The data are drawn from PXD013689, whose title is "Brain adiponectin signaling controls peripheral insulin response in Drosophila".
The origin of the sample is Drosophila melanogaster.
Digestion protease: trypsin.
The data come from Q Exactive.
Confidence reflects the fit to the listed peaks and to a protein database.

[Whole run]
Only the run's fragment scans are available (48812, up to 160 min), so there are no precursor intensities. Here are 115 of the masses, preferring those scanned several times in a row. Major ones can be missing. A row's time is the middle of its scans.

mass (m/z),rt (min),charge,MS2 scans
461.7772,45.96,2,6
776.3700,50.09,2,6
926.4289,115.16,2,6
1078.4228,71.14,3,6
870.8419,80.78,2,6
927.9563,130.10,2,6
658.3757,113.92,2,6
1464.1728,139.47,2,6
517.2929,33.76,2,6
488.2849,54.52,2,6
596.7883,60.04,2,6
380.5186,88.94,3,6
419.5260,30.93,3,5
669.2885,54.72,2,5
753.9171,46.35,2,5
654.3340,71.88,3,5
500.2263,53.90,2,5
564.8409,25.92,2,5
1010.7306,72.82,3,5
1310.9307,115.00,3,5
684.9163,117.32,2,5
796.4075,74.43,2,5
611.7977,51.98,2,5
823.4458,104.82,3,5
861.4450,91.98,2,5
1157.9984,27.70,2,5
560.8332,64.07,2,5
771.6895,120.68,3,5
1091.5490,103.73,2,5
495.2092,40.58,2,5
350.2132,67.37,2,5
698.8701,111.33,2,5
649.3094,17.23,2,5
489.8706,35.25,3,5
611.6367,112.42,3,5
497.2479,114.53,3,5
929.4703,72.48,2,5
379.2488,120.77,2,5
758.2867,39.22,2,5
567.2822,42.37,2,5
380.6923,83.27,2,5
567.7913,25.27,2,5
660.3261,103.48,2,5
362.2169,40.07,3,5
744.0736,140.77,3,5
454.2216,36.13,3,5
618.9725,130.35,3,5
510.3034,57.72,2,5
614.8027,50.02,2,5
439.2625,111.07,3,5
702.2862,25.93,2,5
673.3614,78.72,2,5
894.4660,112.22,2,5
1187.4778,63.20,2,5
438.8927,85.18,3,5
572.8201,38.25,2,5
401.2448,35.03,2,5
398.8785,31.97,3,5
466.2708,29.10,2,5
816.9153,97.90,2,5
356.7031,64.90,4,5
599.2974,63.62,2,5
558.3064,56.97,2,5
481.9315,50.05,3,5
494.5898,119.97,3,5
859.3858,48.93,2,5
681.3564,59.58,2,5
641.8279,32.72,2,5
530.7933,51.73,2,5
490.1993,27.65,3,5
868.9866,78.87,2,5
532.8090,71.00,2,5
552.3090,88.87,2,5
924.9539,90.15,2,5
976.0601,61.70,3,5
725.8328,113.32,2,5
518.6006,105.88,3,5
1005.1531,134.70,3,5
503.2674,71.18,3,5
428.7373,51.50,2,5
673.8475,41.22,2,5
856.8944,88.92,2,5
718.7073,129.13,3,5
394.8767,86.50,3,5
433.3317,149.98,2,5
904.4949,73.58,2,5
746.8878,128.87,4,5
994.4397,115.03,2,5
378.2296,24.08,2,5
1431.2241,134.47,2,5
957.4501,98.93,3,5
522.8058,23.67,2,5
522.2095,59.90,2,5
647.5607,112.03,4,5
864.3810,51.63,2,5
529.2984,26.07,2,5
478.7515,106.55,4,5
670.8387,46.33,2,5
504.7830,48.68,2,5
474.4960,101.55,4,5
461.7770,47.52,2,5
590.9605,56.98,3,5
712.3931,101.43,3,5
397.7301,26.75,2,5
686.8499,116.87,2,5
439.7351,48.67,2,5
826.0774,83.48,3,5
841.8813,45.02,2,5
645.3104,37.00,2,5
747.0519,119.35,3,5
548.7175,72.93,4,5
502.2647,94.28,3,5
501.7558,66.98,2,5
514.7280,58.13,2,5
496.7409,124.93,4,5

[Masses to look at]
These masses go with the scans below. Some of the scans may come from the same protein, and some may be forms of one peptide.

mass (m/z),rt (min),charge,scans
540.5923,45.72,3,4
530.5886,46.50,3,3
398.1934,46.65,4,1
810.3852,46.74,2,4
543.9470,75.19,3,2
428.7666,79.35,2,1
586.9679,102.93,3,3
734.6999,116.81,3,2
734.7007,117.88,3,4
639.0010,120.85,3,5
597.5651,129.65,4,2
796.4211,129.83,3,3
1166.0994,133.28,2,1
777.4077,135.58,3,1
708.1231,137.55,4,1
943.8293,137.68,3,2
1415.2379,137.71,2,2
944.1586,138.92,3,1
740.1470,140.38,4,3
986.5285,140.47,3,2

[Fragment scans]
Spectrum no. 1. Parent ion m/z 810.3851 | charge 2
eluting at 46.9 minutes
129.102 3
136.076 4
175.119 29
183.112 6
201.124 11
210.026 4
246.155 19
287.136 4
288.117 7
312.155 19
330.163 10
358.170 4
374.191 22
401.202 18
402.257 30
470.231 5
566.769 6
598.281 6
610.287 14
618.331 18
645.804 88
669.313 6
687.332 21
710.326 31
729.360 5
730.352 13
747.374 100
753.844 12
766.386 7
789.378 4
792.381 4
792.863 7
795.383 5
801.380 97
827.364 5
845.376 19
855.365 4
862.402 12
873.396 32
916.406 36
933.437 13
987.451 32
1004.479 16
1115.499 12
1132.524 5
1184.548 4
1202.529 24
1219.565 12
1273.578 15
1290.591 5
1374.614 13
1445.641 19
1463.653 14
Rank 1: LSEASQAADESERAR - confident, 99%
Protein: Tropomyosin-1, isoforms 9A/A/B (Tm1, P06754)
Matched peaks: y1 = 175.119, y2 = 246.155, y3 = 402.257, y5 = 618.331, y6 = 747.374, y7 = 862.402, y8 = 933.437, y9 = 1004.479, y10 = 1132.524, y10^2 = 566.769, y11 = 1219.565, y11^2 = 610.287, y12 = 1290.591, y12^2 = 645.804, y13^2 = 710.326, y14^2 = 753.844, b2 = 201.124, b3 = 330.163, b4 = 401.202, b7 = 687.332, b9 = 873.396, b13 = 1374.614, b14 = 1445.641, y6-H2O = 729.360, y6-NH3 = 730.352, y7-NH3 = 845.376, y8-NH3 = 916.406, y9-NH3 = 987.451, y10-NH3 = 1115.499, y11-NH3 = 1202.529, y12-NH3 = 1273.578, b2-H2O = 183.112, b3-H2O = 312.155, b6-H2O = 598.281, b7-H2O = 669.313, precursor-H2O^2 = 801.380, internal ASQ = 287.136, internal SEA = 288.117, internal ASQA = 358.170

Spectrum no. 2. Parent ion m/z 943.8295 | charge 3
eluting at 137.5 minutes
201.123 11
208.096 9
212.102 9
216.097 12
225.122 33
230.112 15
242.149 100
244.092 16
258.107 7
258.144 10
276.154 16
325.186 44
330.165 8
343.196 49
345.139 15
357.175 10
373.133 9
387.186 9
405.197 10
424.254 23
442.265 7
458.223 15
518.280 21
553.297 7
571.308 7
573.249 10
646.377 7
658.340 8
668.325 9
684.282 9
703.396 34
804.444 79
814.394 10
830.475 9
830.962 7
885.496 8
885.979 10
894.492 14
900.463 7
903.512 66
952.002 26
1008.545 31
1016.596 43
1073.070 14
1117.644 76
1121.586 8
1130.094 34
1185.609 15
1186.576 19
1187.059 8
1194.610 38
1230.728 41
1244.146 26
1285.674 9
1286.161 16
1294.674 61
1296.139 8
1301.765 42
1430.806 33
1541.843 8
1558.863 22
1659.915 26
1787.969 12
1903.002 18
Rank 1: IQTVENELDQTQEALTLVTGKLEEK - confident, 99%
Protein: Tropomyosin-1, isoforms 9A/A/B (Tm1, P06754)
Matched peaks: y2 = 276.154, y3 = 405.197, y4 = 518.280, y5 = 646.377, y6 = 703.396, y7 = 804.444, y8 = 903.512, y9 = 1016.596, y10 = 1117.644, y11 = 1230.728, y12 = 1301.765, y13 = 1430.806, y14 = 1558.863, y15 = 1659.915, y16 = 1787.969, y16^2 = 894.492, y17 = 1903.002, y17^2 = 952.002, y18^2 = 1008.545, y19^2 = 1073.070, y20^2 = 1130.094, y21^2 = 1194.610, y22^2 = 1244.146, y23^2 = 1294.674, b2 = 242.149, b3 = 343.196, b4 = 442.265, b5 = 571.308, b7 = 814.394, y2-H2O = 258.144, y3-H2O = 387.186, y8-H2O = 885.496, y14-NH3 = 1541.843, y16-NH3^2 = 885.979, y21-H2O^2 = 1185.609, y23-NH3^2 = 1286.161, b2-NH3 = 225.122, b3-H2O = 325.186, b4-H2O = 424.254, b5-H2O = 553.297, b6-NH3 = 668.325, internal TV = 201.123, internal QT-H2O = 212.102, internal EN-CO = 216.097, internal QT = 230.112, internal EN = 244.092, internal QE = 258.107, internal TVE = 330.165, internal DQT = 345.139, internal NEL = 357.175, internal ENE = 373.133, internal QTVE = 458.223

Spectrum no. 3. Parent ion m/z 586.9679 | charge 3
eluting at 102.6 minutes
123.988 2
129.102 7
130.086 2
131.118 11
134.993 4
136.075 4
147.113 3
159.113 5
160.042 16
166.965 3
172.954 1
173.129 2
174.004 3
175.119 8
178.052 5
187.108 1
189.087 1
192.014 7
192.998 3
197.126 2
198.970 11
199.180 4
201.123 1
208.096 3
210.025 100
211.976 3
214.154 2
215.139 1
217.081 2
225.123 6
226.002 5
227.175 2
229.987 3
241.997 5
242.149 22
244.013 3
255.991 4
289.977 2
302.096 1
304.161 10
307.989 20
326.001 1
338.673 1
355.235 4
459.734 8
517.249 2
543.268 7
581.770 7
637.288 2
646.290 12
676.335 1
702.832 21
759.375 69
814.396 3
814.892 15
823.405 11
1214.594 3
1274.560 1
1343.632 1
Rank 1: IQLLEEDLERSEER - confident, 99%
Protein: Tropomyosin-1, isoforms 9A/A/B (Tm1, P06754)
Matched peaks: y1 = 175.119, y2 = 304.161, y5 = 676.335, y5^2 = 338.673, y7^2 = 459.734, y8^2 = 517.249, y9^2 = 581.770, y10^2 = 646.290, y11^2 = 702.832, y12^2 = 759.375, y13^2 = 823.405, b2 = 242.149, b3 = 355.235, y10-H2O^2 = 637.288, y13-H2O^2 = 814.396, y13-NH3^2 = 814.892, b2-NH3 = 225.123, a2 = 214.154, internal SE-CO = 189.087, internal LL-CO = 199.180, internal SE = 217.081, internal LL = 227.175

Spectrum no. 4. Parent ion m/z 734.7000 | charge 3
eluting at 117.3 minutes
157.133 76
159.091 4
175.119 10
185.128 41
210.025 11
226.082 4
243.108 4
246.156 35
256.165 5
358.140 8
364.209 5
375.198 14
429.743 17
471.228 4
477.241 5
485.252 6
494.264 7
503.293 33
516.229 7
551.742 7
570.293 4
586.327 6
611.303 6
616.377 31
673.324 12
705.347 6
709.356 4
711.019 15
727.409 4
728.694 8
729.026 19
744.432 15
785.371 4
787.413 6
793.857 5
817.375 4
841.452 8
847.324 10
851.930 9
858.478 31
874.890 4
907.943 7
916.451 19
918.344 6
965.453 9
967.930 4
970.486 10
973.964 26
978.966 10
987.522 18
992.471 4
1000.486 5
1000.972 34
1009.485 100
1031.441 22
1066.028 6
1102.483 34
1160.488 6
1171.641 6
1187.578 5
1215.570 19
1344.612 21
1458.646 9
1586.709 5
Rank 1: ALADEERMDALENQLKEAR - confident, 99%
Protein: Tropomyosin-1, isoforms 9A/A/B (Tm1, P06754)
Matched peaks: y1 = 175.119, y2 = 246.156, y3 = 375.198, y4 = 503.293, y5 = 616.377, y6 = 744.432, y7 = 858.478, y7^2 = 429.743, y8 = 987.522, y8^2 = 494.264, y10 = 1171.641, y10^2 = 586.327, y12^2 = 709.356, y13^2 = 787.413, y14^2 = 851.930, y15^2 = 916.451, y16^2 = 973.964, y17^2 = 1009.485, y17^3 = 673.324, y18^2 = 1066.028, y18^3 = 711.019, b2 = 185.128, b3 = 256.165, b7 = 785.371, b9 = 1031.441, b9^2 = 516.229, b10 = 1102.483, b10^2 = 551.742, b11 = 1215.570, b12 = 1344.612, b13 = 1458.646, b14 = 1586.709, b14^2 = 793.857, b17^2 = 978.966, y6-NH3 = 727.409, y6-NH3^2 = 364.209, y7-NH3 = 841.452, y8-NH3 = 970.486, y15-NH3^2 = 907.943, y16-NH3^2 = 965.453, y17-H2O^2 = 1000.486, y17-NH3^2 = 1000.972, a2 = 157.133, a11 = 1187.578, precursor-H2O^3 = 728.694, precursor-NH3^3 = 729.026, internal NQ = 243.108

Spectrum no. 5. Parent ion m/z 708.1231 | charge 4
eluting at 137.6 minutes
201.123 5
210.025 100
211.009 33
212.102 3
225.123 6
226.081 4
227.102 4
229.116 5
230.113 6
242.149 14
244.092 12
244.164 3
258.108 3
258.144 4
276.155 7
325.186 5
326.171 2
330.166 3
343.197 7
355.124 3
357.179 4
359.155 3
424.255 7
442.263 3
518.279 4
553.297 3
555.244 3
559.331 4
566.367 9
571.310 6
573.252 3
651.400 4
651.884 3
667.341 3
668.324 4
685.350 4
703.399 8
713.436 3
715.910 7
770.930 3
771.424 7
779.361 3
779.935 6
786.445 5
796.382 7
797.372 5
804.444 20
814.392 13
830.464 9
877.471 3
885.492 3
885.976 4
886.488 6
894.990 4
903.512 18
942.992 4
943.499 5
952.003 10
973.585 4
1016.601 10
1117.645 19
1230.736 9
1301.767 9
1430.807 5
Same neutral mass as scan 2, at another charge and at about the same time. Recurring here: scan 2's y7, y8, y9, y10, y11, y12, y13 and y17^2.
Rank 1: IQTVENELDQTQEALTLVTGKLEEK - confident, 99%
Protein: Tropomyosin-1, isoforms 9A/A/B (Tm1, P06754)
Matched peaks: y2 = 276.155, y4 = 518.279, y6 = 703.399, y7 = 804.444, y8 = 903.512, y9 = 1016.601, y10 = 1117.645, y10^2 = 559.331, y11 = 1230.736, y12 = 1301.767, y13 = 1430.807, y13^2 = 715.910, y14^2 = 779.935, y15^2 = 830.464, y17^2 = 952.003, b2 = 242.149, b3 = 343.197, b4 = 442.263, b5 = 571.310, b6 = 685.350, b7 = 814.392, y2-H2O = 258.144, y7-H2O = 786.445, y8-H2O = 885.492, y8-NH3 = 886.488, y14-H2O^2 = 770.930, y14-NH3^2 = 771.424, y16-NH3^2 = 885.976, y17-H2O^2 = 942.992, y17-NH3^2 = 943.499, b2-NH3 = 225.123, b3-H2O = 325.186, b3-NH3 = 326.171, b4-H2O = 424.255, b5-H2O = 553.297, b6-H2O = 667.341, b6-NH3 = 668.324, b7-H2O = 796.382, b7-NH3 = 797.372, internal TV = 201.123, internal QT-H2O = 212.102, internal EN-H2O = 226.081, internal VE = 229.116, internal QT = 230.113, internal EN = 244.092, internal QE = 258.108, internal TVE = 330.166, internal NEL = 357.179, internal TQE = 359.155

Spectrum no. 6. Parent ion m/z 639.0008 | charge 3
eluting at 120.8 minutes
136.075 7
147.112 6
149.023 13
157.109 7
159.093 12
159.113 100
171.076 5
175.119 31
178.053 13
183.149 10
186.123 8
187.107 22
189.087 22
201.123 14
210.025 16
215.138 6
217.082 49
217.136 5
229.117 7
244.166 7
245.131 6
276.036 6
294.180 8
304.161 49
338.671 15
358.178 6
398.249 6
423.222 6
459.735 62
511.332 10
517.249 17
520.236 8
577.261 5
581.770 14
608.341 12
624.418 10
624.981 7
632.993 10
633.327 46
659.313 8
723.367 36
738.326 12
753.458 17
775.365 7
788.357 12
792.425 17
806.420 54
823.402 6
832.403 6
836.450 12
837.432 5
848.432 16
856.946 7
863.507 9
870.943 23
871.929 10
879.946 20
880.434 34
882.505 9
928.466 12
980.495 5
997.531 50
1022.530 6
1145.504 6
Relative to scan 3, this peptide measures about 156.10 Da heavier. Recurring here: scan 3's y1, y2, y5^2, y7^2, y8^2, y9^2 and y13^2. Shifted by that mass: that scan's b2 to 398.249 (b3 here), b3 to 511.332 (b4 here).
Rank 1: RIQLLEEDLERSEER - confident, 99%
Protein: Tropomyosin-1, isoforms 9A/A/B (Tm1, P06754)
Matched peaks: y1 = 175.119, y2 = 304.161, y4 = 520.236, y5^2 = 338.671, y7^2 = 459.735, y8^2 = 517.249, y9^2 = 581.770, y13^2 = 823.402, y14^2 = 879.946, b3 = 398.249, b4 = 511.332, b5 = 624.418, b6 = 753.458, b7 = 882.505, b8 = 997.531, b13^2 = 806.420, b14^2 = 870.943, y1-H2O = 157.109, y5-NH3 = 659.313, y6-NH3 = 788.357, y9-NH3 = 1145.504, b8-NH3 = 980.495, precursor-H2O^3 = 632.993, precursor-NH3^3 = 633.327, internal SE-CO = 189.087, internal DL-CO = 201.123, internal SE = 217.082, internal DL = 229.117

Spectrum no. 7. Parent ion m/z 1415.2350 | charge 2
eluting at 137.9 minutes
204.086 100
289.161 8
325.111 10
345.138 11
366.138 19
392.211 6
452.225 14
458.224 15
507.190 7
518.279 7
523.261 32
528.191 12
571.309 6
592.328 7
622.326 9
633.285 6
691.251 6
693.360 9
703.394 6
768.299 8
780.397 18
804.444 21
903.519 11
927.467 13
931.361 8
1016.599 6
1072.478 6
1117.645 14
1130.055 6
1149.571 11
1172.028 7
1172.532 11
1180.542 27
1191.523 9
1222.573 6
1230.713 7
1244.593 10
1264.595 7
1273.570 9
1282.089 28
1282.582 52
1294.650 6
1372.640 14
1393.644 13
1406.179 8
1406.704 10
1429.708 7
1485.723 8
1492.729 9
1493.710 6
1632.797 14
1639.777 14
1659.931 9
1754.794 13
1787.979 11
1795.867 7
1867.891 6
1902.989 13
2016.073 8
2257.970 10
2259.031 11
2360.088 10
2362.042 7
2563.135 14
Same neutral mass as scan 5, at another charge and at about the same time. Shared peaks include scan 5's b5, y4, y6, y7, y8, y9, y10 and y11.
Rank 1: IQTVENELDQTQEALTLVTGKLEEK - confident, 99%
Protein: Tropomyosin-1, isoforms 9A/A/B (Tm1, P06754)
Matched peaks: y4 = 518.279, y6 = 703.394, y7 = 804.444, y8 = 903.519, y9 = 1016.599, y10 = 1117.645, y11 = 1230.713, y15 = 1659.931, y16 = 1787.979, y17 = 1902.989, y18 = 2016.073, y23^2 = 1294.650, b5 = 571.309, b8 = 927.467, b16-H2O = 1795.867, precursor-NH3^2 = 1406.704

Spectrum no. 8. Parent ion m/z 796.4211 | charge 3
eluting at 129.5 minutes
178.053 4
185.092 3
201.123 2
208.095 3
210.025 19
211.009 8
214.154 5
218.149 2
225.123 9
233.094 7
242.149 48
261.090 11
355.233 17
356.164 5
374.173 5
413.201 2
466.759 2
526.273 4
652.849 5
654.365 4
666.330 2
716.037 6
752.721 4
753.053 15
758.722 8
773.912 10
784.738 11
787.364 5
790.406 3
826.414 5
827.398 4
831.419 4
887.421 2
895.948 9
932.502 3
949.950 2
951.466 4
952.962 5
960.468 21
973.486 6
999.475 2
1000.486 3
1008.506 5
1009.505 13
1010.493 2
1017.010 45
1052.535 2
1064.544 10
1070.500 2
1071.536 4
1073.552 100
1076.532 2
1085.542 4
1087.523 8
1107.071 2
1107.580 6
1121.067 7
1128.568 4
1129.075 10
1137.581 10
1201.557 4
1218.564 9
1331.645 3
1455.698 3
Relative to scan 3, the neutral mass is about 628.36 Da heavier. Recurring here: scan 3's b2 and b3. Shifted by that mass, divided by the ion's charge: that scan's y2 to 932.502 (y9 here), y5^2 to 652.849 (y12^2 here), y7^2 to 773.912 (y14^2 here), y8^2 to 831.419 (y15^2 here), y9^2 to 895.948 (y16^2 here).
Rank 1: IQLLEEDLERSEERLGSATAK - confident, 99%
Protein: Tropomyosin-1, isoforms 9A/A/B (Tm1, P06754)
Matched peaks: y2 = 218.149, y9 = 932.502, y9^2 = 466.759, y12^2 = 652.849, y14^2 = 773.912, y15^2 = 831.419, y16^2 = 895.948, y17^2 = 960.468, y18^2 = 1017.010, y19^2 = 1073.552, y19^3 = 716.037, y20^2 = 1137.581, y20^3 = 758.722, b2 = 242.149, b3 = 355.233, b19^2 = 1085.542, b20^2 = 1121.067, y2-NH3 = 201.123, y16-NH3^2 = 887.421, y17-H2O^2 = 951.466, y18-NH3^2 = 1008.506, y19-H2O^2 = 1064.544, y20-H2O^2 = 1128.568, y20-NH3^2 = 1129.075, b2-NH3 = 225.123, b19-H2O^2 = 1076.532, a2 = 214.154, precursor-H2O^3 = 790.406

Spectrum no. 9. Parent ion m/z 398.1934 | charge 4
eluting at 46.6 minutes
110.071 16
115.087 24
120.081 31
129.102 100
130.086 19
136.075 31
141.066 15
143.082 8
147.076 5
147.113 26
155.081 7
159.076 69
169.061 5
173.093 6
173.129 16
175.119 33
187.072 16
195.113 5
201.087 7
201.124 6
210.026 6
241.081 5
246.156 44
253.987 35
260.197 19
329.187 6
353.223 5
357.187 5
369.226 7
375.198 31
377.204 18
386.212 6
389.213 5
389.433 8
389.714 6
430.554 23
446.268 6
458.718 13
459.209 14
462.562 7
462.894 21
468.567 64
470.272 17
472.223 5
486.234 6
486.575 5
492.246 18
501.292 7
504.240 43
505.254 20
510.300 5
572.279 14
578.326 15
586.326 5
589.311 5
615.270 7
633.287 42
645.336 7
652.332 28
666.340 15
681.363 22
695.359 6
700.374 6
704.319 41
Rank 1: DANTRAEKAEEEAR - confident, 99%
Protein: Tropomyosin-1, isoforms 9A/A/B (Tm1, P06754)
Matched peaks: y1 = 175.119, y2 = 246.156, y3 = 375.198, y4 = 504.240, y5 = 633.287, y6 = 704.319, y11^3 = 430.554, y12^3 = 468.567, y13^3 = 492.246, b2 = 187.072, y3-H2O = 357.187, y4-H2O = 486.234, y5-H2O = 615.270, y8-H2O^2 = 472.223, b2-H2O = 169.061, a2 = 159.076, internal AE-CO = 173.093, internal AE = 201.087

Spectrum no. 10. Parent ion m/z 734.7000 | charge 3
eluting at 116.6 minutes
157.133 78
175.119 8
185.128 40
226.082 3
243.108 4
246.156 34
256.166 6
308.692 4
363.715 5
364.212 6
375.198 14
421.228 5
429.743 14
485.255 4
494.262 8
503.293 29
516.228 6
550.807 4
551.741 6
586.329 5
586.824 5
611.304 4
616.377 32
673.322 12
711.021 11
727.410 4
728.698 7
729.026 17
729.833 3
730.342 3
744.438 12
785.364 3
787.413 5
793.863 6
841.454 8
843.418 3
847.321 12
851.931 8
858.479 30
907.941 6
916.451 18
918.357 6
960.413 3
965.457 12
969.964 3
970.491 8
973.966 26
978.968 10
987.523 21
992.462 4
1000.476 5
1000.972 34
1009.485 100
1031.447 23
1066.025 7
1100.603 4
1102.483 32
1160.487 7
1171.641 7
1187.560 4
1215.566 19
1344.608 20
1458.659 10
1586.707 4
Same precursor as scan 4. Recurring here: scan 4's y13^2, y14^2, y15^2, y16^2, y17^2, y17^3, y18^2 and y18^3.
Rank 1: ALADEERMDALENQLKEAR - confident, 99%
Protein: Tropomyosin-1, isoforms 9A/A/B (Tm1, P06754)
Matched peaks: y1 = 175.119, y2 = 246.156, y3 = 375.198, y4 = 503.293, y5 = 616.377, y5^2 = 308.692, y6 = 744.438, y7 = 858.479, y7^2 = 429.743, y8 = 987.523, y8^2 = 494.262, y9 = 1100.603, y9^2 = 550.807, y10 = 1171.641, y10^2 = 586.329, y13^2 = 787.413, y14^2 = 851.931, y15^2 = 916.451, y16^2 = 973.966, y17^2 = 1009.485, y17^3 = 673.322, y18^2 = 1066.025, y18^3 = 711.021, b2 = 185.128, b3 = 256.166, b9 = 1031.447, b9^2 = 516.228, b10 = 1102.483, b10^2 = 551.741, b11 = 1215.566, b12 = 1344.608, b13 = 1458.659, b13^2 = 729.833, b14 = 1586.707, b14^2 = 793.863, b17^2 = 978.968, y6-NH3 = 727.410, y6-H2O^2 = 363.715, y6-NH3^2 = 364.212, y7-NH3 = 841.454, y7-NH3^2 = 421.228, y8-NH3 = 970.491, y8-H2O^2 = 485.255, y14-NH3^2 = 843.418, y15-NH3^2 = 907.941, y16-NH3^2 = 965.457, y17-H2O^2 = 1000.476, y17-NH3^2 = 1000.972, b17-H2O^2 = 969.964, a2 = 157.133, precursor-H2O^3 = 728.698, precursor-NH3^3 = 729.026, internal NQ = 243.108

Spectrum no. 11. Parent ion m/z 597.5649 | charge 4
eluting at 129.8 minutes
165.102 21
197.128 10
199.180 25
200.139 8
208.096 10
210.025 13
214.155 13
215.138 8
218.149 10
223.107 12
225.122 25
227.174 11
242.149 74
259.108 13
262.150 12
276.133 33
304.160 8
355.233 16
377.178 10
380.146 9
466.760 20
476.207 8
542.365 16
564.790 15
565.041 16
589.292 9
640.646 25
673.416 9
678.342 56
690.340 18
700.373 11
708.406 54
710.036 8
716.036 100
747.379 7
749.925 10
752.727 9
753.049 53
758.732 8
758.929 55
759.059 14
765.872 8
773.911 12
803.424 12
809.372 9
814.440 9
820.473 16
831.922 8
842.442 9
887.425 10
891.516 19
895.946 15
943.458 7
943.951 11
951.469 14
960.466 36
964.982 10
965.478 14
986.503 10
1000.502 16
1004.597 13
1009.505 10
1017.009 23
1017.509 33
Same neutral mass as scan 8, in a different charge state and at about the same time. Shared peaks include scan 8's b3, y2, y9^2, y14^2, y16^2, y17^2, y18^2 and y19^3.
Rank 1: IQLLEEDLERSEERLGSATAK - probable, 90%
Protein: Tropomyosin-1, isoforms 9A/A/B (Tm1, P06754)
Matched peaks: y2 = 218.149, y9^2 = 466.760, y14^2 = 773.911, y16^2 = 895.946, y17^2 = 960.466, y17^3 = 640.646, y18^2 = 1017.009, y18^3 = 678.342, y19^3 = 716.036, b2 = 242.149, b3 = 355.233, y2-H2O = 200.139, y16-NH3^2 = 887.425, y17-H2O^2 = 951.469, b2-NH3 = 225.122, a2 = 214.155, internal LL-CO = 199.180, internal LL = 227.174, y18^2 M+1 = 1017.509

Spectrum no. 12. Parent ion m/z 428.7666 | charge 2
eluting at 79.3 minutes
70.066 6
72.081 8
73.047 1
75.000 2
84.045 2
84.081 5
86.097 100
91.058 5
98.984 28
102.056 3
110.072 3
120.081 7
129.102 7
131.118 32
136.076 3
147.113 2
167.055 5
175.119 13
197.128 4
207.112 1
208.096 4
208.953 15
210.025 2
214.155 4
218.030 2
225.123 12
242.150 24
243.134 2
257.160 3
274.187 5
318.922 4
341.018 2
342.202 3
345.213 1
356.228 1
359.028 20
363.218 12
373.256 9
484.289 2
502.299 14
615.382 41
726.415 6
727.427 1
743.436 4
Rank 1: LQLEVVR - confident, 99%
Protein: Tropomyosin-1, isoforms 9A/A/B (Tm1, P06754)
Matched peaks: y1 = 175.119, y2 = 274.187, y3 = 373.256, y4 = 502.299, y5 = 615.382, y6 = 743.436, b2 = 242.150, y2-NH3 = 257.160, y3-NH3 = 356.228, y4-H2O = 484.289, y6-NH3 = 726.415, y6-H2O^2 = 363.218, b2-NH3 = 225.123, a2 = 214.155, internal LE = 243.134, internal LEV = 342.202, imm. V = 72.081, imm. E-H2O = 84.045, imm. L/I = 86.097, imm. E = 102.056

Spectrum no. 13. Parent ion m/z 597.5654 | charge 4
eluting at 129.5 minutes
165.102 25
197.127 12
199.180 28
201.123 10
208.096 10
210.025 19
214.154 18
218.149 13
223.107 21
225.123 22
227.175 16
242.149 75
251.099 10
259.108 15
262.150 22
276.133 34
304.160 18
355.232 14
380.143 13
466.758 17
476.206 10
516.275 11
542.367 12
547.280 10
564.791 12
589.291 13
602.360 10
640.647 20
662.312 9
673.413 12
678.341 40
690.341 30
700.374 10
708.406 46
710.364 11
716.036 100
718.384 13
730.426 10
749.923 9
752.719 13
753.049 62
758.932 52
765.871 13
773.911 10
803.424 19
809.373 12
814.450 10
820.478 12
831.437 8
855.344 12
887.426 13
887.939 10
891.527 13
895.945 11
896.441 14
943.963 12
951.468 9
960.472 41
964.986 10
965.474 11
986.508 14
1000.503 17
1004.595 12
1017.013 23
Same precursor as scan 11 and at about the same time. Shared peaks include scan 11's y9^2, y14^2, y16^2, y17^2, y17^3, y18^2, y18^3 and y19^3.
Rank 1: IQLLEEDLERSEERLGSATAK - probable, 90%
Protein: Tropomyosin-1, isoforms 9A/A/B (Tm1, P06754)
Matched peaks: y2 = 218.149, y9^2 = 466.758, y14^2 = 773.911, y14^3 = 516.275, y16^2 = 895.945, y17^2 = 960.472, y17^3 = 640.647, y18^2 = 1017.013, y18^3 = 678.341, y19^3 = 716.036, b2 = 242.149, b3 = 355.232, y2-NH3 = 201.123, y16-NH3^2 = 887.426, y17-H2O^2 = 951.468, b2-NH3 = 225.123, a2 = 214.154, internal LL-CO = 199.180, internal LL = 227.175, y16^2 M+1 = 896.441

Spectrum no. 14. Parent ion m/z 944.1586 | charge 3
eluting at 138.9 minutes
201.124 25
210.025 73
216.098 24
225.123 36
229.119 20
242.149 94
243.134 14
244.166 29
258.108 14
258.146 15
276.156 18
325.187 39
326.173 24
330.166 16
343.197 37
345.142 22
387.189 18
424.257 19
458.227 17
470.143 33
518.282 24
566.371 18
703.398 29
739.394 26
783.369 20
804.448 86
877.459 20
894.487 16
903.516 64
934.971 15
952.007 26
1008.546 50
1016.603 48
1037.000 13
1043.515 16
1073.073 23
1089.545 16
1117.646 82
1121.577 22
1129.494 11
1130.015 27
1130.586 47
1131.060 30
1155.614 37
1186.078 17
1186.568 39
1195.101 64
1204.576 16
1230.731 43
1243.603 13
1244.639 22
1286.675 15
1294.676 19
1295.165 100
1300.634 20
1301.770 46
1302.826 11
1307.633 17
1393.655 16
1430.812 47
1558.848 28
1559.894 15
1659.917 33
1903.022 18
Compared with scan 2, this peptide measures about 0.99 Da heavier. Recurring here: scan 2's y12, y13, y15, y16^2, y17, y17^2, y18^2 and y19^2. Shifted by that mass, divided by the ion's charge: scan 2's y20^2 to 1130.586, y21^2 to 1195.101, y22^2 to 1244.639, y23^2 to 1295.165.
Rank 1: IQTVEN[Deamidated]ELDQTQEALTLVTGKLEEK - confident, 99%
Protein: Tropomyosin-1, isoforms 9A/A/B (Tm1, P06754)
Matched peaks: y2 = 276.156, y4 = 518.282, y6 = 703.398, y7 = 804.448, y8 = 903.516, y9 = 1016.603, y10 = 1117.646, y11 = 1230.731, y12 = 1301.770, y13 = 1430.812, y15 = 1659.917, y16^2 = 894.487, y17 = 1903.022, y17^2 = 952.007, y18^2 = 1008.546, y19^2 = 1073.073, y20^2 = 1130.586, y21^2 = 1195.101, y22^2 = 1244.639, y23^2 = 1295.165, b2 = 242.149, b3 = 343.197, y2-H2O = 258.146, y3-H2O = 387.189, y20-H2O^2 = 1121.577, b2-NH3 = 225.123, b3-H2O = 325.187, b3-NH3 = 326.173, b4-H2O = 424.257, internal TV = 201.124, internal VE = 229.119, internal EL = 243.134, internal QE = 258.108, internal TVE = 330.166, internal DQT = 345.142, internal QTVE = 458.227

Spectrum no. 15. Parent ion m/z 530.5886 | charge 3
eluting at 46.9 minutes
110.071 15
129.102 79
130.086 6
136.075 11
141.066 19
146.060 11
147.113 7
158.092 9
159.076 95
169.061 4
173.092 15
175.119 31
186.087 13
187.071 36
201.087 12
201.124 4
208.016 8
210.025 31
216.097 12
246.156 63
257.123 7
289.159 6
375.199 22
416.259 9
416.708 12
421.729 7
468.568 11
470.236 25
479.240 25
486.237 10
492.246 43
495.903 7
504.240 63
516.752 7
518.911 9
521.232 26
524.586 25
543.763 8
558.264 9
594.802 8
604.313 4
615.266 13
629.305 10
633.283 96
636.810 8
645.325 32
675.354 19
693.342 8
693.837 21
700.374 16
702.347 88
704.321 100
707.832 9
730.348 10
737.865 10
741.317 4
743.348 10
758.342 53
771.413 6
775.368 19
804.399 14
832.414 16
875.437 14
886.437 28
The same neutral mass as scan 9, at another charge and at about the same time. Shared peaks include that scan's y1, y2, y3, y4, y5, y6, y12^3 and y13^3.
Rank 1: DANTRAEKAEEEAR - confident, 99%
Protein: Tropomyosin-1, isoforms 9A/A/B (Tm1, P06754)
Matched peaks: y1 = 175.119, y2 = 246.156, y3 = 375.199, y4 = 504.240, y5 = 633.283, y6 = 704.321, y7 = 832.414, y7^2 = 416.708, y9^2 = 516.752, y10^2 = 594.802, y11^2 = 645.325, y12^2 = 702.347, y12^3 = 468.568, y13^2 = 737.865, y13^3 = 492.246, b2 = 187.071, b5 = 558.264, b6 = 629.305, b7 = 758.342, b8 = 886.437, b9^2 = 479.240, b10^2 = 543.763, y1-NH3 = 158.092, y11-NH3^2 = 636.810, y12-H2O^2 = 693.342, y12-NH3^2 = 693.837, b2-H2O = 169.061, b7-NH3 = 741.317, b9-H2O^2 = 470.236, a2 = 159.076, a7 = 730.348, precursor-H2O^3 = 524.586, internal AE-CO = 173.092, internal AN = 186.087, internal AE = 201.087, internal NT = 216.097

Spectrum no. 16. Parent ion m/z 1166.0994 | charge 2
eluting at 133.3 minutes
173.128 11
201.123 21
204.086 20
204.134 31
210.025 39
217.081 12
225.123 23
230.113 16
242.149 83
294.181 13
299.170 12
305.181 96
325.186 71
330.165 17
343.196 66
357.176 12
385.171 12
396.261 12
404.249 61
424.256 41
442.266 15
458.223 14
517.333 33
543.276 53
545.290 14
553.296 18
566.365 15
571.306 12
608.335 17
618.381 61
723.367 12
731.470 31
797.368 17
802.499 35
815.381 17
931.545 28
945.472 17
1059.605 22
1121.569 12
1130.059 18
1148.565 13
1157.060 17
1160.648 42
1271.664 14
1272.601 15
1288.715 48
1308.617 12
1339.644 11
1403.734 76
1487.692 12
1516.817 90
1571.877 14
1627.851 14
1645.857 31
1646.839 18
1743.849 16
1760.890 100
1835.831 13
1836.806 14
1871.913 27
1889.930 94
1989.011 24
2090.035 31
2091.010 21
Relative to scan 14, this peptide measures about 499.27 Da lighter. The peaks in common include scan 14's b2 and b3. Shifted by that mass: that scan's y6 to 204.134 (y2 here), y7 to 305.181 (y3 here), y8 to 404.249 (y4 here), y9 to 517.333 (y5 here), y10 to 618.381 (y6 here).
Rank 1: IQTVEN[Deamidated]ELDQTQEALTLVTGK - confident, 98%
Protein: Tropomyosin-1, isoforms 9A/A/B (Tm1, P06754)
Matched peaks: y2 = 204.134, y3 = 305.181, y4 = 404.249, y5 = 517.333, y6 = 618.381, y7 = 731.470, y8 = 802.499, y9 = 931.545, y10 = 1059.605, y11 = 1160.648, y12 = 1288.715, y13 = 1403.734, y14 = 1516.817, y15 = 1645.857, y16 = 1760.890, y17 = 1889.930, y17^2 = 945.472, y18 = 1989.011, y19 = 2090.035, b2 = 242.149, b3 = 343.196, b4 = 442.266, b5 = 571.306, b7 = 815.381, b11 = 1272.601, y15-H2O = 1627.851, y16-NH3 = 1743.849, y17-H2O = 1871.913, b2-NH3 = 225.123, b3-H2O = 325.186, b4-H2O = 424.256, b5-H2O = 553.296, b7-H2O = 797.368, internal TV-CO = 173.128, internal TV = 201.123, internal QT = 230.113, internal TVE = 330.165, internal LDQ = 357.176, internal QTVE = 458.223

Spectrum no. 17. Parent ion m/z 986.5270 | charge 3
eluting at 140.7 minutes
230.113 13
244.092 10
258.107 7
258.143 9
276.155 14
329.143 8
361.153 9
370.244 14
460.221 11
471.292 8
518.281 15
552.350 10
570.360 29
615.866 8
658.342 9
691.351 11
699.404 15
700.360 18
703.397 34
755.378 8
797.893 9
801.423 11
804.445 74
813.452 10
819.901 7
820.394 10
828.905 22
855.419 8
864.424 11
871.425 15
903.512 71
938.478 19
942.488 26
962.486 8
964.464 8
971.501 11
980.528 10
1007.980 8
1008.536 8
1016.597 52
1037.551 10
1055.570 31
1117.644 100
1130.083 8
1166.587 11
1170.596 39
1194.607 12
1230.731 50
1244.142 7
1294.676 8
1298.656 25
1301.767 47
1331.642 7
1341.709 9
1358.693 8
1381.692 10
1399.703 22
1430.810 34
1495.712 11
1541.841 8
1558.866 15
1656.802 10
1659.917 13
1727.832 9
Against scan 2, this peptide measures about 128.09 Da heavier. The peaks in common include scan 2's y13, y14, y15, y18^2, y20^2, y21^2, y22^2 and y23^2. Moved by the same mass: that scan's b2 to 370.244 (b3 here), b3 to 471.292 (b4 here), b4 to 570.360 (b5 here), b5 to 699.404 (b6 here), b7 to 942.488 (b8 here).
Rank 1: KIQTVENELDQTQEALTLVTGKLEEK - confident, 99%
Protein: Tropomyosin-1, isoforms 9A/A/B (Tm1, P06754)
Matched peaks: y2 = 276.155, y4 = 518.281, y6 = 703.397, y7 = 804.445, y8 = 903.512, y9 = 1016.597, y10 = 1117.644, y11 = 1230.731, y11^2 = 615.866, y12 = 1301.767, y13 = 1430.810, y14 = 1558.866, y15 = 1659.917, y18^2 = 1008.536, y20^2 = 1130.083, y21^2 = 1194.607, y22^2 = 1244.142, y23^2 = 1294.676, y24^2 = 1358.693, b3 = 370.244, b4 = 471.292, b5 = 570.360, b6 = 699.404, b7 = 813.452, b8 = 942.488, b9 = 1055.570, b10 = 1170.596, b11 = 1298.656, b12 = 1399.703, b12^2 = 700.360, b14 = 1656.802, b14^2 = 828.905, b15 = 1727.832, b15^2 = 864.424, b24^2 = 1341.709, y2-H2O = 258.143, y14-NH3 = 1541.841, b5-H2O = 552.350, b9-H2O = 1037.551, b12-H2O = 1381.692, b12-H2O^2 = 691.351, b13-H2O^2 = 755.378, b14-H2O^2 = 819.901, b14-NH3^2 = 820.394, b15-H2O^2 = 855.419, b17-H2O^2 = 962.486, precursor-H2O^3 = 980.528, internal QT = 230.113, internal EN = 244.092, internal QE = 258.107, internal QEA = 329.143
Likely co-fragmented peptide: VTC[Carbamidomethyl]VVVDISKDDPEVQFSWFVDDVEVHTAQTQPR (4+, m/z 987.23): b3 = 361.153, b4 = 460.221, y7 = 801.423, y8 = 938.478, y10 = 1166.587, b12 = 1331.642, y13 = 1495.712

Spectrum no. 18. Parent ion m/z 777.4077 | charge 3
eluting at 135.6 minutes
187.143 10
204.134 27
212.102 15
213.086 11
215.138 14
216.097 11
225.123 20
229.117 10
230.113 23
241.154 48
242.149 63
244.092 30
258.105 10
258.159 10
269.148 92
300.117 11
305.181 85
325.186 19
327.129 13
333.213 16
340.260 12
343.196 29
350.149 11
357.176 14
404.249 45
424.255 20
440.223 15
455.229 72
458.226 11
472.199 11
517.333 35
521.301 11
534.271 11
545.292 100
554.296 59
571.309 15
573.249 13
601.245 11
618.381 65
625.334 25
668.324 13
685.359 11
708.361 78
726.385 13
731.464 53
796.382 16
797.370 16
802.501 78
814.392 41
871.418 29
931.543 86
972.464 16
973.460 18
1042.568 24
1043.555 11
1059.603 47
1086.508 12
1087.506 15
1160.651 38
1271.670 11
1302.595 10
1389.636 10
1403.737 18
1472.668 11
Against scan 16, this peptide measures about 0.98 Da lighter. The peaks in common include scan 16's y5, y6, y7, y8, y9, y10, y11 and y13. Moved by the same mass: scan 16's b7 to 814.392.
Rank 1: IQTVENELDQTQEALTLVTGK - confident, 99%
Protein: Tropomyosin-1, isoforms 9A/A/B (Tm1, P06754)
Matched peaks: y2 = 204.134, y3 = 305.181, y4 = 404.249, y5 = 517.333, y6 = 618.381, y7 = 731.464, y8 = 802.501, y9 = 931.543, y10 = 1059.603, y11 = 1160.651, y13 = 1403.737, b2 = 242.149, b3 = 343.196, b5 = 571.309, b7 = 814.392, y10-NH3 = 1042.568, y10-H2O^2 = 521.301, y12-NH3 = 1271.670, b2-NH3 = 225.123, b3-H2O = 325.186, b4-H2O = 424.255, b6-NH3 = 668.324, b7-H2O = 796.382, b7-NH3 = 797.370, internal LT-CO = 187.143, internal QT-H2O = 212.102, internal LT = 215.138, internal EN-CO = 216.097, internal VE = 229.117, internal QT = 230.113, internal EN = 244.092, internal NEL = 357.176, internal QTVE = 458.226, internal VENE = 472.199

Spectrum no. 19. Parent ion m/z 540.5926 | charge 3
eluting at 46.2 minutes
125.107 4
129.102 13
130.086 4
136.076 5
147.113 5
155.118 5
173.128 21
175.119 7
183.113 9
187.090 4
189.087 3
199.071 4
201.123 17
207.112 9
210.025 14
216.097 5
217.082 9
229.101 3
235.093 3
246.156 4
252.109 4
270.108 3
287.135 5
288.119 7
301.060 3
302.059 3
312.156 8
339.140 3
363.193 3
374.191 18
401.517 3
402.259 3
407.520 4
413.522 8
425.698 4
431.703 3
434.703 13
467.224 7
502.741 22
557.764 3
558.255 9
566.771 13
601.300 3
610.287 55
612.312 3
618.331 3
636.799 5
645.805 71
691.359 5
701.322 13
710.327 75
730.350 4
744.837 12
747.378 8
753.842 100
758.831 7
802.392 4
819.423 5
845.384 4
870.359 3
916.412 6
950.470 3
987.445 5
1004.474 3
The same neutral mass as scan 1, in a different charge state. Shared peaks include scan 1's y5, y6, y9, y10^2, y11^2, y12^2, y13^2 and y14^2.
Rank 1: LSEASQAADESERAR - confident, 99%
Protein: Tropomyosin-1, isoforms 9A/A/B (Tm1, P06754)
Matched peaks: y1 = 175.119, y2 = 246.156, y3 = 402.259, y5 = 618.331, y6 = 747.378, y6^2 = 374.191, y7^2 = 431.703, y8^2 = 467.224, y9 = 1004.474, y9^2 = 502.741, y10^2 = 566.771, y11^2 = 610.287, y12^2 = 645.805, y13^2 = 710.327, y14^2 = 753.842, b2 = 201.123, y5-NH3 = 601.300, y6-NH3 = 730.350, y8-NH3 = 916.412, y9-NH3 = 987.445, y10-H2O^2 = 557.764, y10-NH3^2 = 558.255, y12-H2O^2 = 636.799, y13-H2O^2 = 701.322, y14-H2O^2 = 744.837, b2-H2O = 183.113, b3-H2O = 312.156, a2 = 173.128, internal SE-CO = 189.087, internal SE-H2O = 199.071, internal SQ = 216.097, internal SE = 217.082, internal SEA-H2O = 270.108, internal ASQ = 287.135, internal SEA = 288.119

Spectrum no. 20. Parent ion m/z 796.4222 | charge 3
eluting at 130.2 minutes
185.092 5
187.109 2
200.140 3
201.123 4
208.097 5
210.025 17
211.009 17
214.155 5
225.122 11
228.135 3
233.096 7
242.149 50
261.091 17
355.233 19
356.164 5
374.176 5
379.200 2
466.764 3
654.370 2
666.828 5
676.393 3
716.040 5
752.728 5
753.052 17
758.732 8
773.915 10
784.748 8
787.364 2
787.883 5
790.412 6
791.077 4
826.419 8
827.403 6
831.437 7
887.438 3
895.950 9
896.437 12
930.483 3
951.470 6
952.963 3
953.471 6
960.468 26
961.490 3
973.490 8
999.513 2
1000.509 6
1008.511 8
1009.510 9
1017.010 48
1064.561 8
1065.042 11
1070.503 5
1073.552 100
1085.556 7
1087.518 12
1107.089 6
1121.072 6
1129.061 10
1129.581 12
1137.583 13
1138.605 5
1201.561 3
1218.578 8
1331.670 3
The same precursor as scan 8. The peaks in common include that scan's y14^2, y15^2, y16^2, y17^2, y18^2, y19^2, y19^3 and y20^2.
Rank 1: IQLLEEDLERSEERLGSATAK - confident, 99%
Protein: Tropomyosin-1, isoforms 9A/A/B (Tm1, P06754)
Matched peaks: y9^2 = 466.764, y14^2 = 773.915, y15^2 = 831.437, y16^2 = 895.950, y17^2 = 960.468, y18^2 = 1017.010, y19^2 = 1073.552, y19^3 = 716.040, y20^2 = 1137.583, b2 = 242.149, b3 = 355.233, b17^2 = 999.513, b19^2 = 1085.556, b20^2 = 1121.072, y2-H2O = 200.140, y2-NH3 = 201.123, y4-NH3^2 = 187.109, y16-NH3^2 = 887.438, y17-H2O^2 = 951.470, y18-NH3^2 = 1008.511, y19-H2O^2 = 1064.561, y19-NH3^2 = 1065.042, y20-NH3^2 = 1129.061, b2-NH3 = 225.122, a2 = 214.155, precursor-H2O^3 = 790.412

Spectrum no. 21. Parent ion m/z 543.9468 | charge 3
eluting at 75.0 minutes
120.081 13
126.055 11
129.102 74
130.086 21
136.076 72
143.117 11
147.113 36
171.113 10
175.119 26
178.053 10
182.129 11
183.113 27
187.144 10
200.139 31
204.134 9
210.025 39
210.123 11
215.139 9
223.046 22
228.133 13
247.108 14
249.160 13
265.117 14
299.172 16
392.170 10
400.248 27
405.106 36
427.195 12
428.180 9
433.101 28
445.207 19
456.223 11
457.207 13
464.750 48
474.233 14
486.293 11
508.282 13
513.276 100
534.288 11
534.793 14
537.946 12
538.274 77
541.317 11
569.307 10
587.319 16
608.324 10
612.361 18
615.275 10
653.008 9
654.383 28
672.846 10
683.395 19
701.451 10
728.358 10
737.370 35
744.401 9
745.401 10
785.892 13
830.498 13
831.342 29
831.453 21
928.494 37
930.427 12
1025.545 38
Rank 1: REEAESEVAALNRR - confident, 99%
Protein: Tropomyosin-1, isoforms 9A/A/B (Tm1, P06754)
Matched peaks: y1 = 175.119, y7^2 = 400.248, y9^2 = 508.282, y11^2 = 608.324, y12^2 = 672.846, y13^2 = 737.370, b5 = 615.275, b7 = 831.342, b8 = 930.427, b13^2 = 728.358, y4-NH3 = 541.317, y5-NH3 = 612.361, y6-NH3 = 683.395, b8-NH3^2 = 457.207, precursor-H2O^3 = 537.946, precursor-NH3^3 = 538.274, internal ALN = 299.172

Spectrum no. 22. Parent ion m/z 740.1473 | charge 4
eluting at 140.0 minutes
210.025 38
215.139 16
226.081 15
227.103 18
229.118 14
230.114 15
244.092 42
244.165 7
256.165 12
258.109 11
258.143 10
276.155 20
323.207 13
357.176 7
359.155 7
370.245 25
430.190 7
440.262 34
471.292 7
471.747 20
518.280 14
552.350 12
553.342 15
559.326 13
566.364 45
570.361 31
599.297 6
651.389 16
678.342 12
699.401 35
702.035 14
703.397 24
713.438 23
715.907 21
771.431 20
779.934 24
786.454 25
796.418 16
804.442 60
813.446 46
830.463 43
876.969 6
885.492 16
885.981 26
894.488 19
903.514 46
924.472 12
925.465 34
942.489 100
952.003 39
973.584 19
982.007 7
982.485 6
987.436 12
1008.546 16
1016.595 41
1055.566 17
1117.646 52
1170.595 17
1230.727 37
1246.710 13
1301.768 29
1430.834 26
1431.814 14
The same neutral mass as scan 17, in a different charge state. Recurring here: scan 17's y6, y7, y8, y9, y10, y11, y12 and y18^2.
Rank 1: KIQTVENELDQTQEALTLVTGKLEEK - confident, 99%
Protein: Tropomyosin-1, isoforms 9A/A/B (Tm1, P06754)
Matched peaks: y2 = 276.155, y4 = 518.280, y6 = 703.397, y7 = 804.442, y8 = 903.514, y9 = 1016.595, y10 = 1117.646, y10^2 = 559.326, y11 = 1230.727, y12 = 1301.768, y12^2 = 651.389, y13^2 = 715.907, y14^2 = 779.934, y15^2 = 830.463, y16^2 = 894.488, y17^2 = 952.003, y18^2 = 1008.546, b3 = 370.245, b4 = 471.292, b5 = 570.361, b6 = 699.401, b7 = 813.446, b8 = 942.489, b8^2 = 471.747, b9 = 1055.566, b10 = 1170.595, y2-H2O = 258.143, y14-NH3^2 = 771.431, y16-NH3^2 = 885.981, b5-H2O = 552.350, b7-NH3 = 796.418, b8-H2O = 924.472, b8-NH3 = 925.465, internal LT = 215.139, internal EN-H2O = 226.081, internal VE = 229.118, internal QT = 230.114, internal EN = 244.092, internal QE = 258.109, internal NEL = 357.176, internal TQE = 359.155, internal TQEA = 430.190

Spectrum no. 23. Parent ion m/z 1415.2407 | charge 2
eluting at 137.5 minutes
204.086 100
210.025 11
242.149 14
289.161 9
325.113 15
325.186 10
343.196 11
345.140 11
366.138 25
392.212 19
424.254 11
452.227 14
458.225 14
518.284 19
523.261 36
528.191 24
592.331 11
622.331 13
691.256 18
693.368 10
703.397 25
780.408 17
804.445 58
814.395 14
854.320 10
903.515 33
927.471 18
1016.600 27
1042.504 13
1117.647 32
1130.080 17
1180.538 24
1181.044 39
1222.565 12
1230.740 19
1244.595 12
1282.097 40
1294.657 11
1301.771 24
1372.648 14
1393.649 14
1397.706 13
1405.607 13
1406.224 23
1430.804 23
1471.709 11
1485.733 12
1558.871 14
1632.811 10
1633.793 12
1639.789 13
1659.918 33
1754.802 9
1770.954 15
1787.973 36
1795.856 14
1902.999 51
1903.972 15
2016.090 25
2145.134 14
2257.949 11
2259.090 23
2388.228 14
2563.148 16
The same neutral mass as scan 2, in a different charge state and at about the same time. Recurring here: scan 2's y12, y13, y14, y15, y16, y17, y20^2 and y23^2.
Rank 1: IQTVENELDQTQEALTLVTGKLEEK - confident, 99%
Protein: Tropomyosin-1, isoforms 9A/A/B (Tm1, P06754)
Matched peaks: y4 = 518.284, y6 = 703.397, y7 = 804.445, y8 = 903.515, y9 = 1016.600, y10 = 1117.647, y11 = 1230.740, y12 = 1301.771, y13 = 1430.804, y14 = 1558.871, y15 = 1659.918, y16 = 1787.973, y17 = 1902.999, y18 = 2016.090, y19 = 2145.134, y20^2 = 1130.080, y21 = 2388.228, y23^2 = 1294.657, b2 = 242.149, b3 = 343.196, b7 = 814.395, b8 = 927.471, b9 = 1042.504, y16-NH3 = 1770.954, b3-H2O = 325.186, b4-H2O = 424.254, b16-H2O = 1795.856, precursor-H2O^2 = 1406.224, internal DQT = 345.140, internal QTVE = 458.225

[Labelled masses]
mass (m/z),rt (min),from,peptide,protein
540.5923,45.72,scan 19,LSEASQAADESERAR,Tm1
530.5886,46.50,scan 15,DANTRAEKAEEEAR,Tm1
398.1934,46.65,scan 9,DANTRAEKAEEEAR,Tm1
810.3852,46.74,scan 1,LSEASQAADESERAR,Tm1
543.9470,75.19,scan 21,REEAESEVAALNRR,Tm1
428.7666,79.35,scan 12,LQLEVVR,Tm1
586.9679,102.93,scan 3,IQLLEEDLERSEER,Tm1
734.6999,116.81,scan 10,ALADEERMDALENQLKEAR,Tm1
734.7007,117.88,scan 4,ALADEERMDALENQLKEAR,Tm1
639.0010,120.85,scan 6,RIQLLEEDLERSEER,Tm1
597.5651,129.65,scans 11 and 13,IQLLEEDLERSEERLGSATAK,Tm1
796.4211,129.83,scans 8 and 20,IQLLEEDLERSEERLGSATAK,Tm1
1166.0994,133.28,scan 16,IQTVEN[Deamidated]ELDQTQEALTLVTGK,Tm1
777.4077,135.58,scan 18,IQTVENELDQTQEALTLVTGK,Tm1
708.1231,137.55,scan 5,IQTVENELDQTQEALTLVTGKLEEK,Tm1
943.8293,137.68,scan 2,IQTVENELDQTQEALTLVTGKLEEK,Tm1
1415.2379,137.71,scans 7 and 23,IQTVENELDQTQEALTLVTGKLEEK,Tm1
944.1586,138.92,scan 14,IQTVEN[Deamidated]ELDQTQEALTLVTGKLEEK,Tm1
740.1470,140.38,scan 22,KIQTVENELDQTQEALTLVTGKLEEK,Tm1
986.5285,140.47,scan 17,KIQTVENELDQTQEALTLVTGKLEEK,Tm1

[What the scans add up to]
- Scans 1, 2, 3, 4, 5, 6, 7, 8, 9, 10, 11, 12, 13, 14, 15, 16, 17, 18, 19, 20, 21, 22 and 23: 11 peptides of Tropomyosin-1, isoforms 9A/A/B (Tm1, P06754). These scans cover residues 31-44, 49-74, 125-181 and 188-206 of its 339 residues.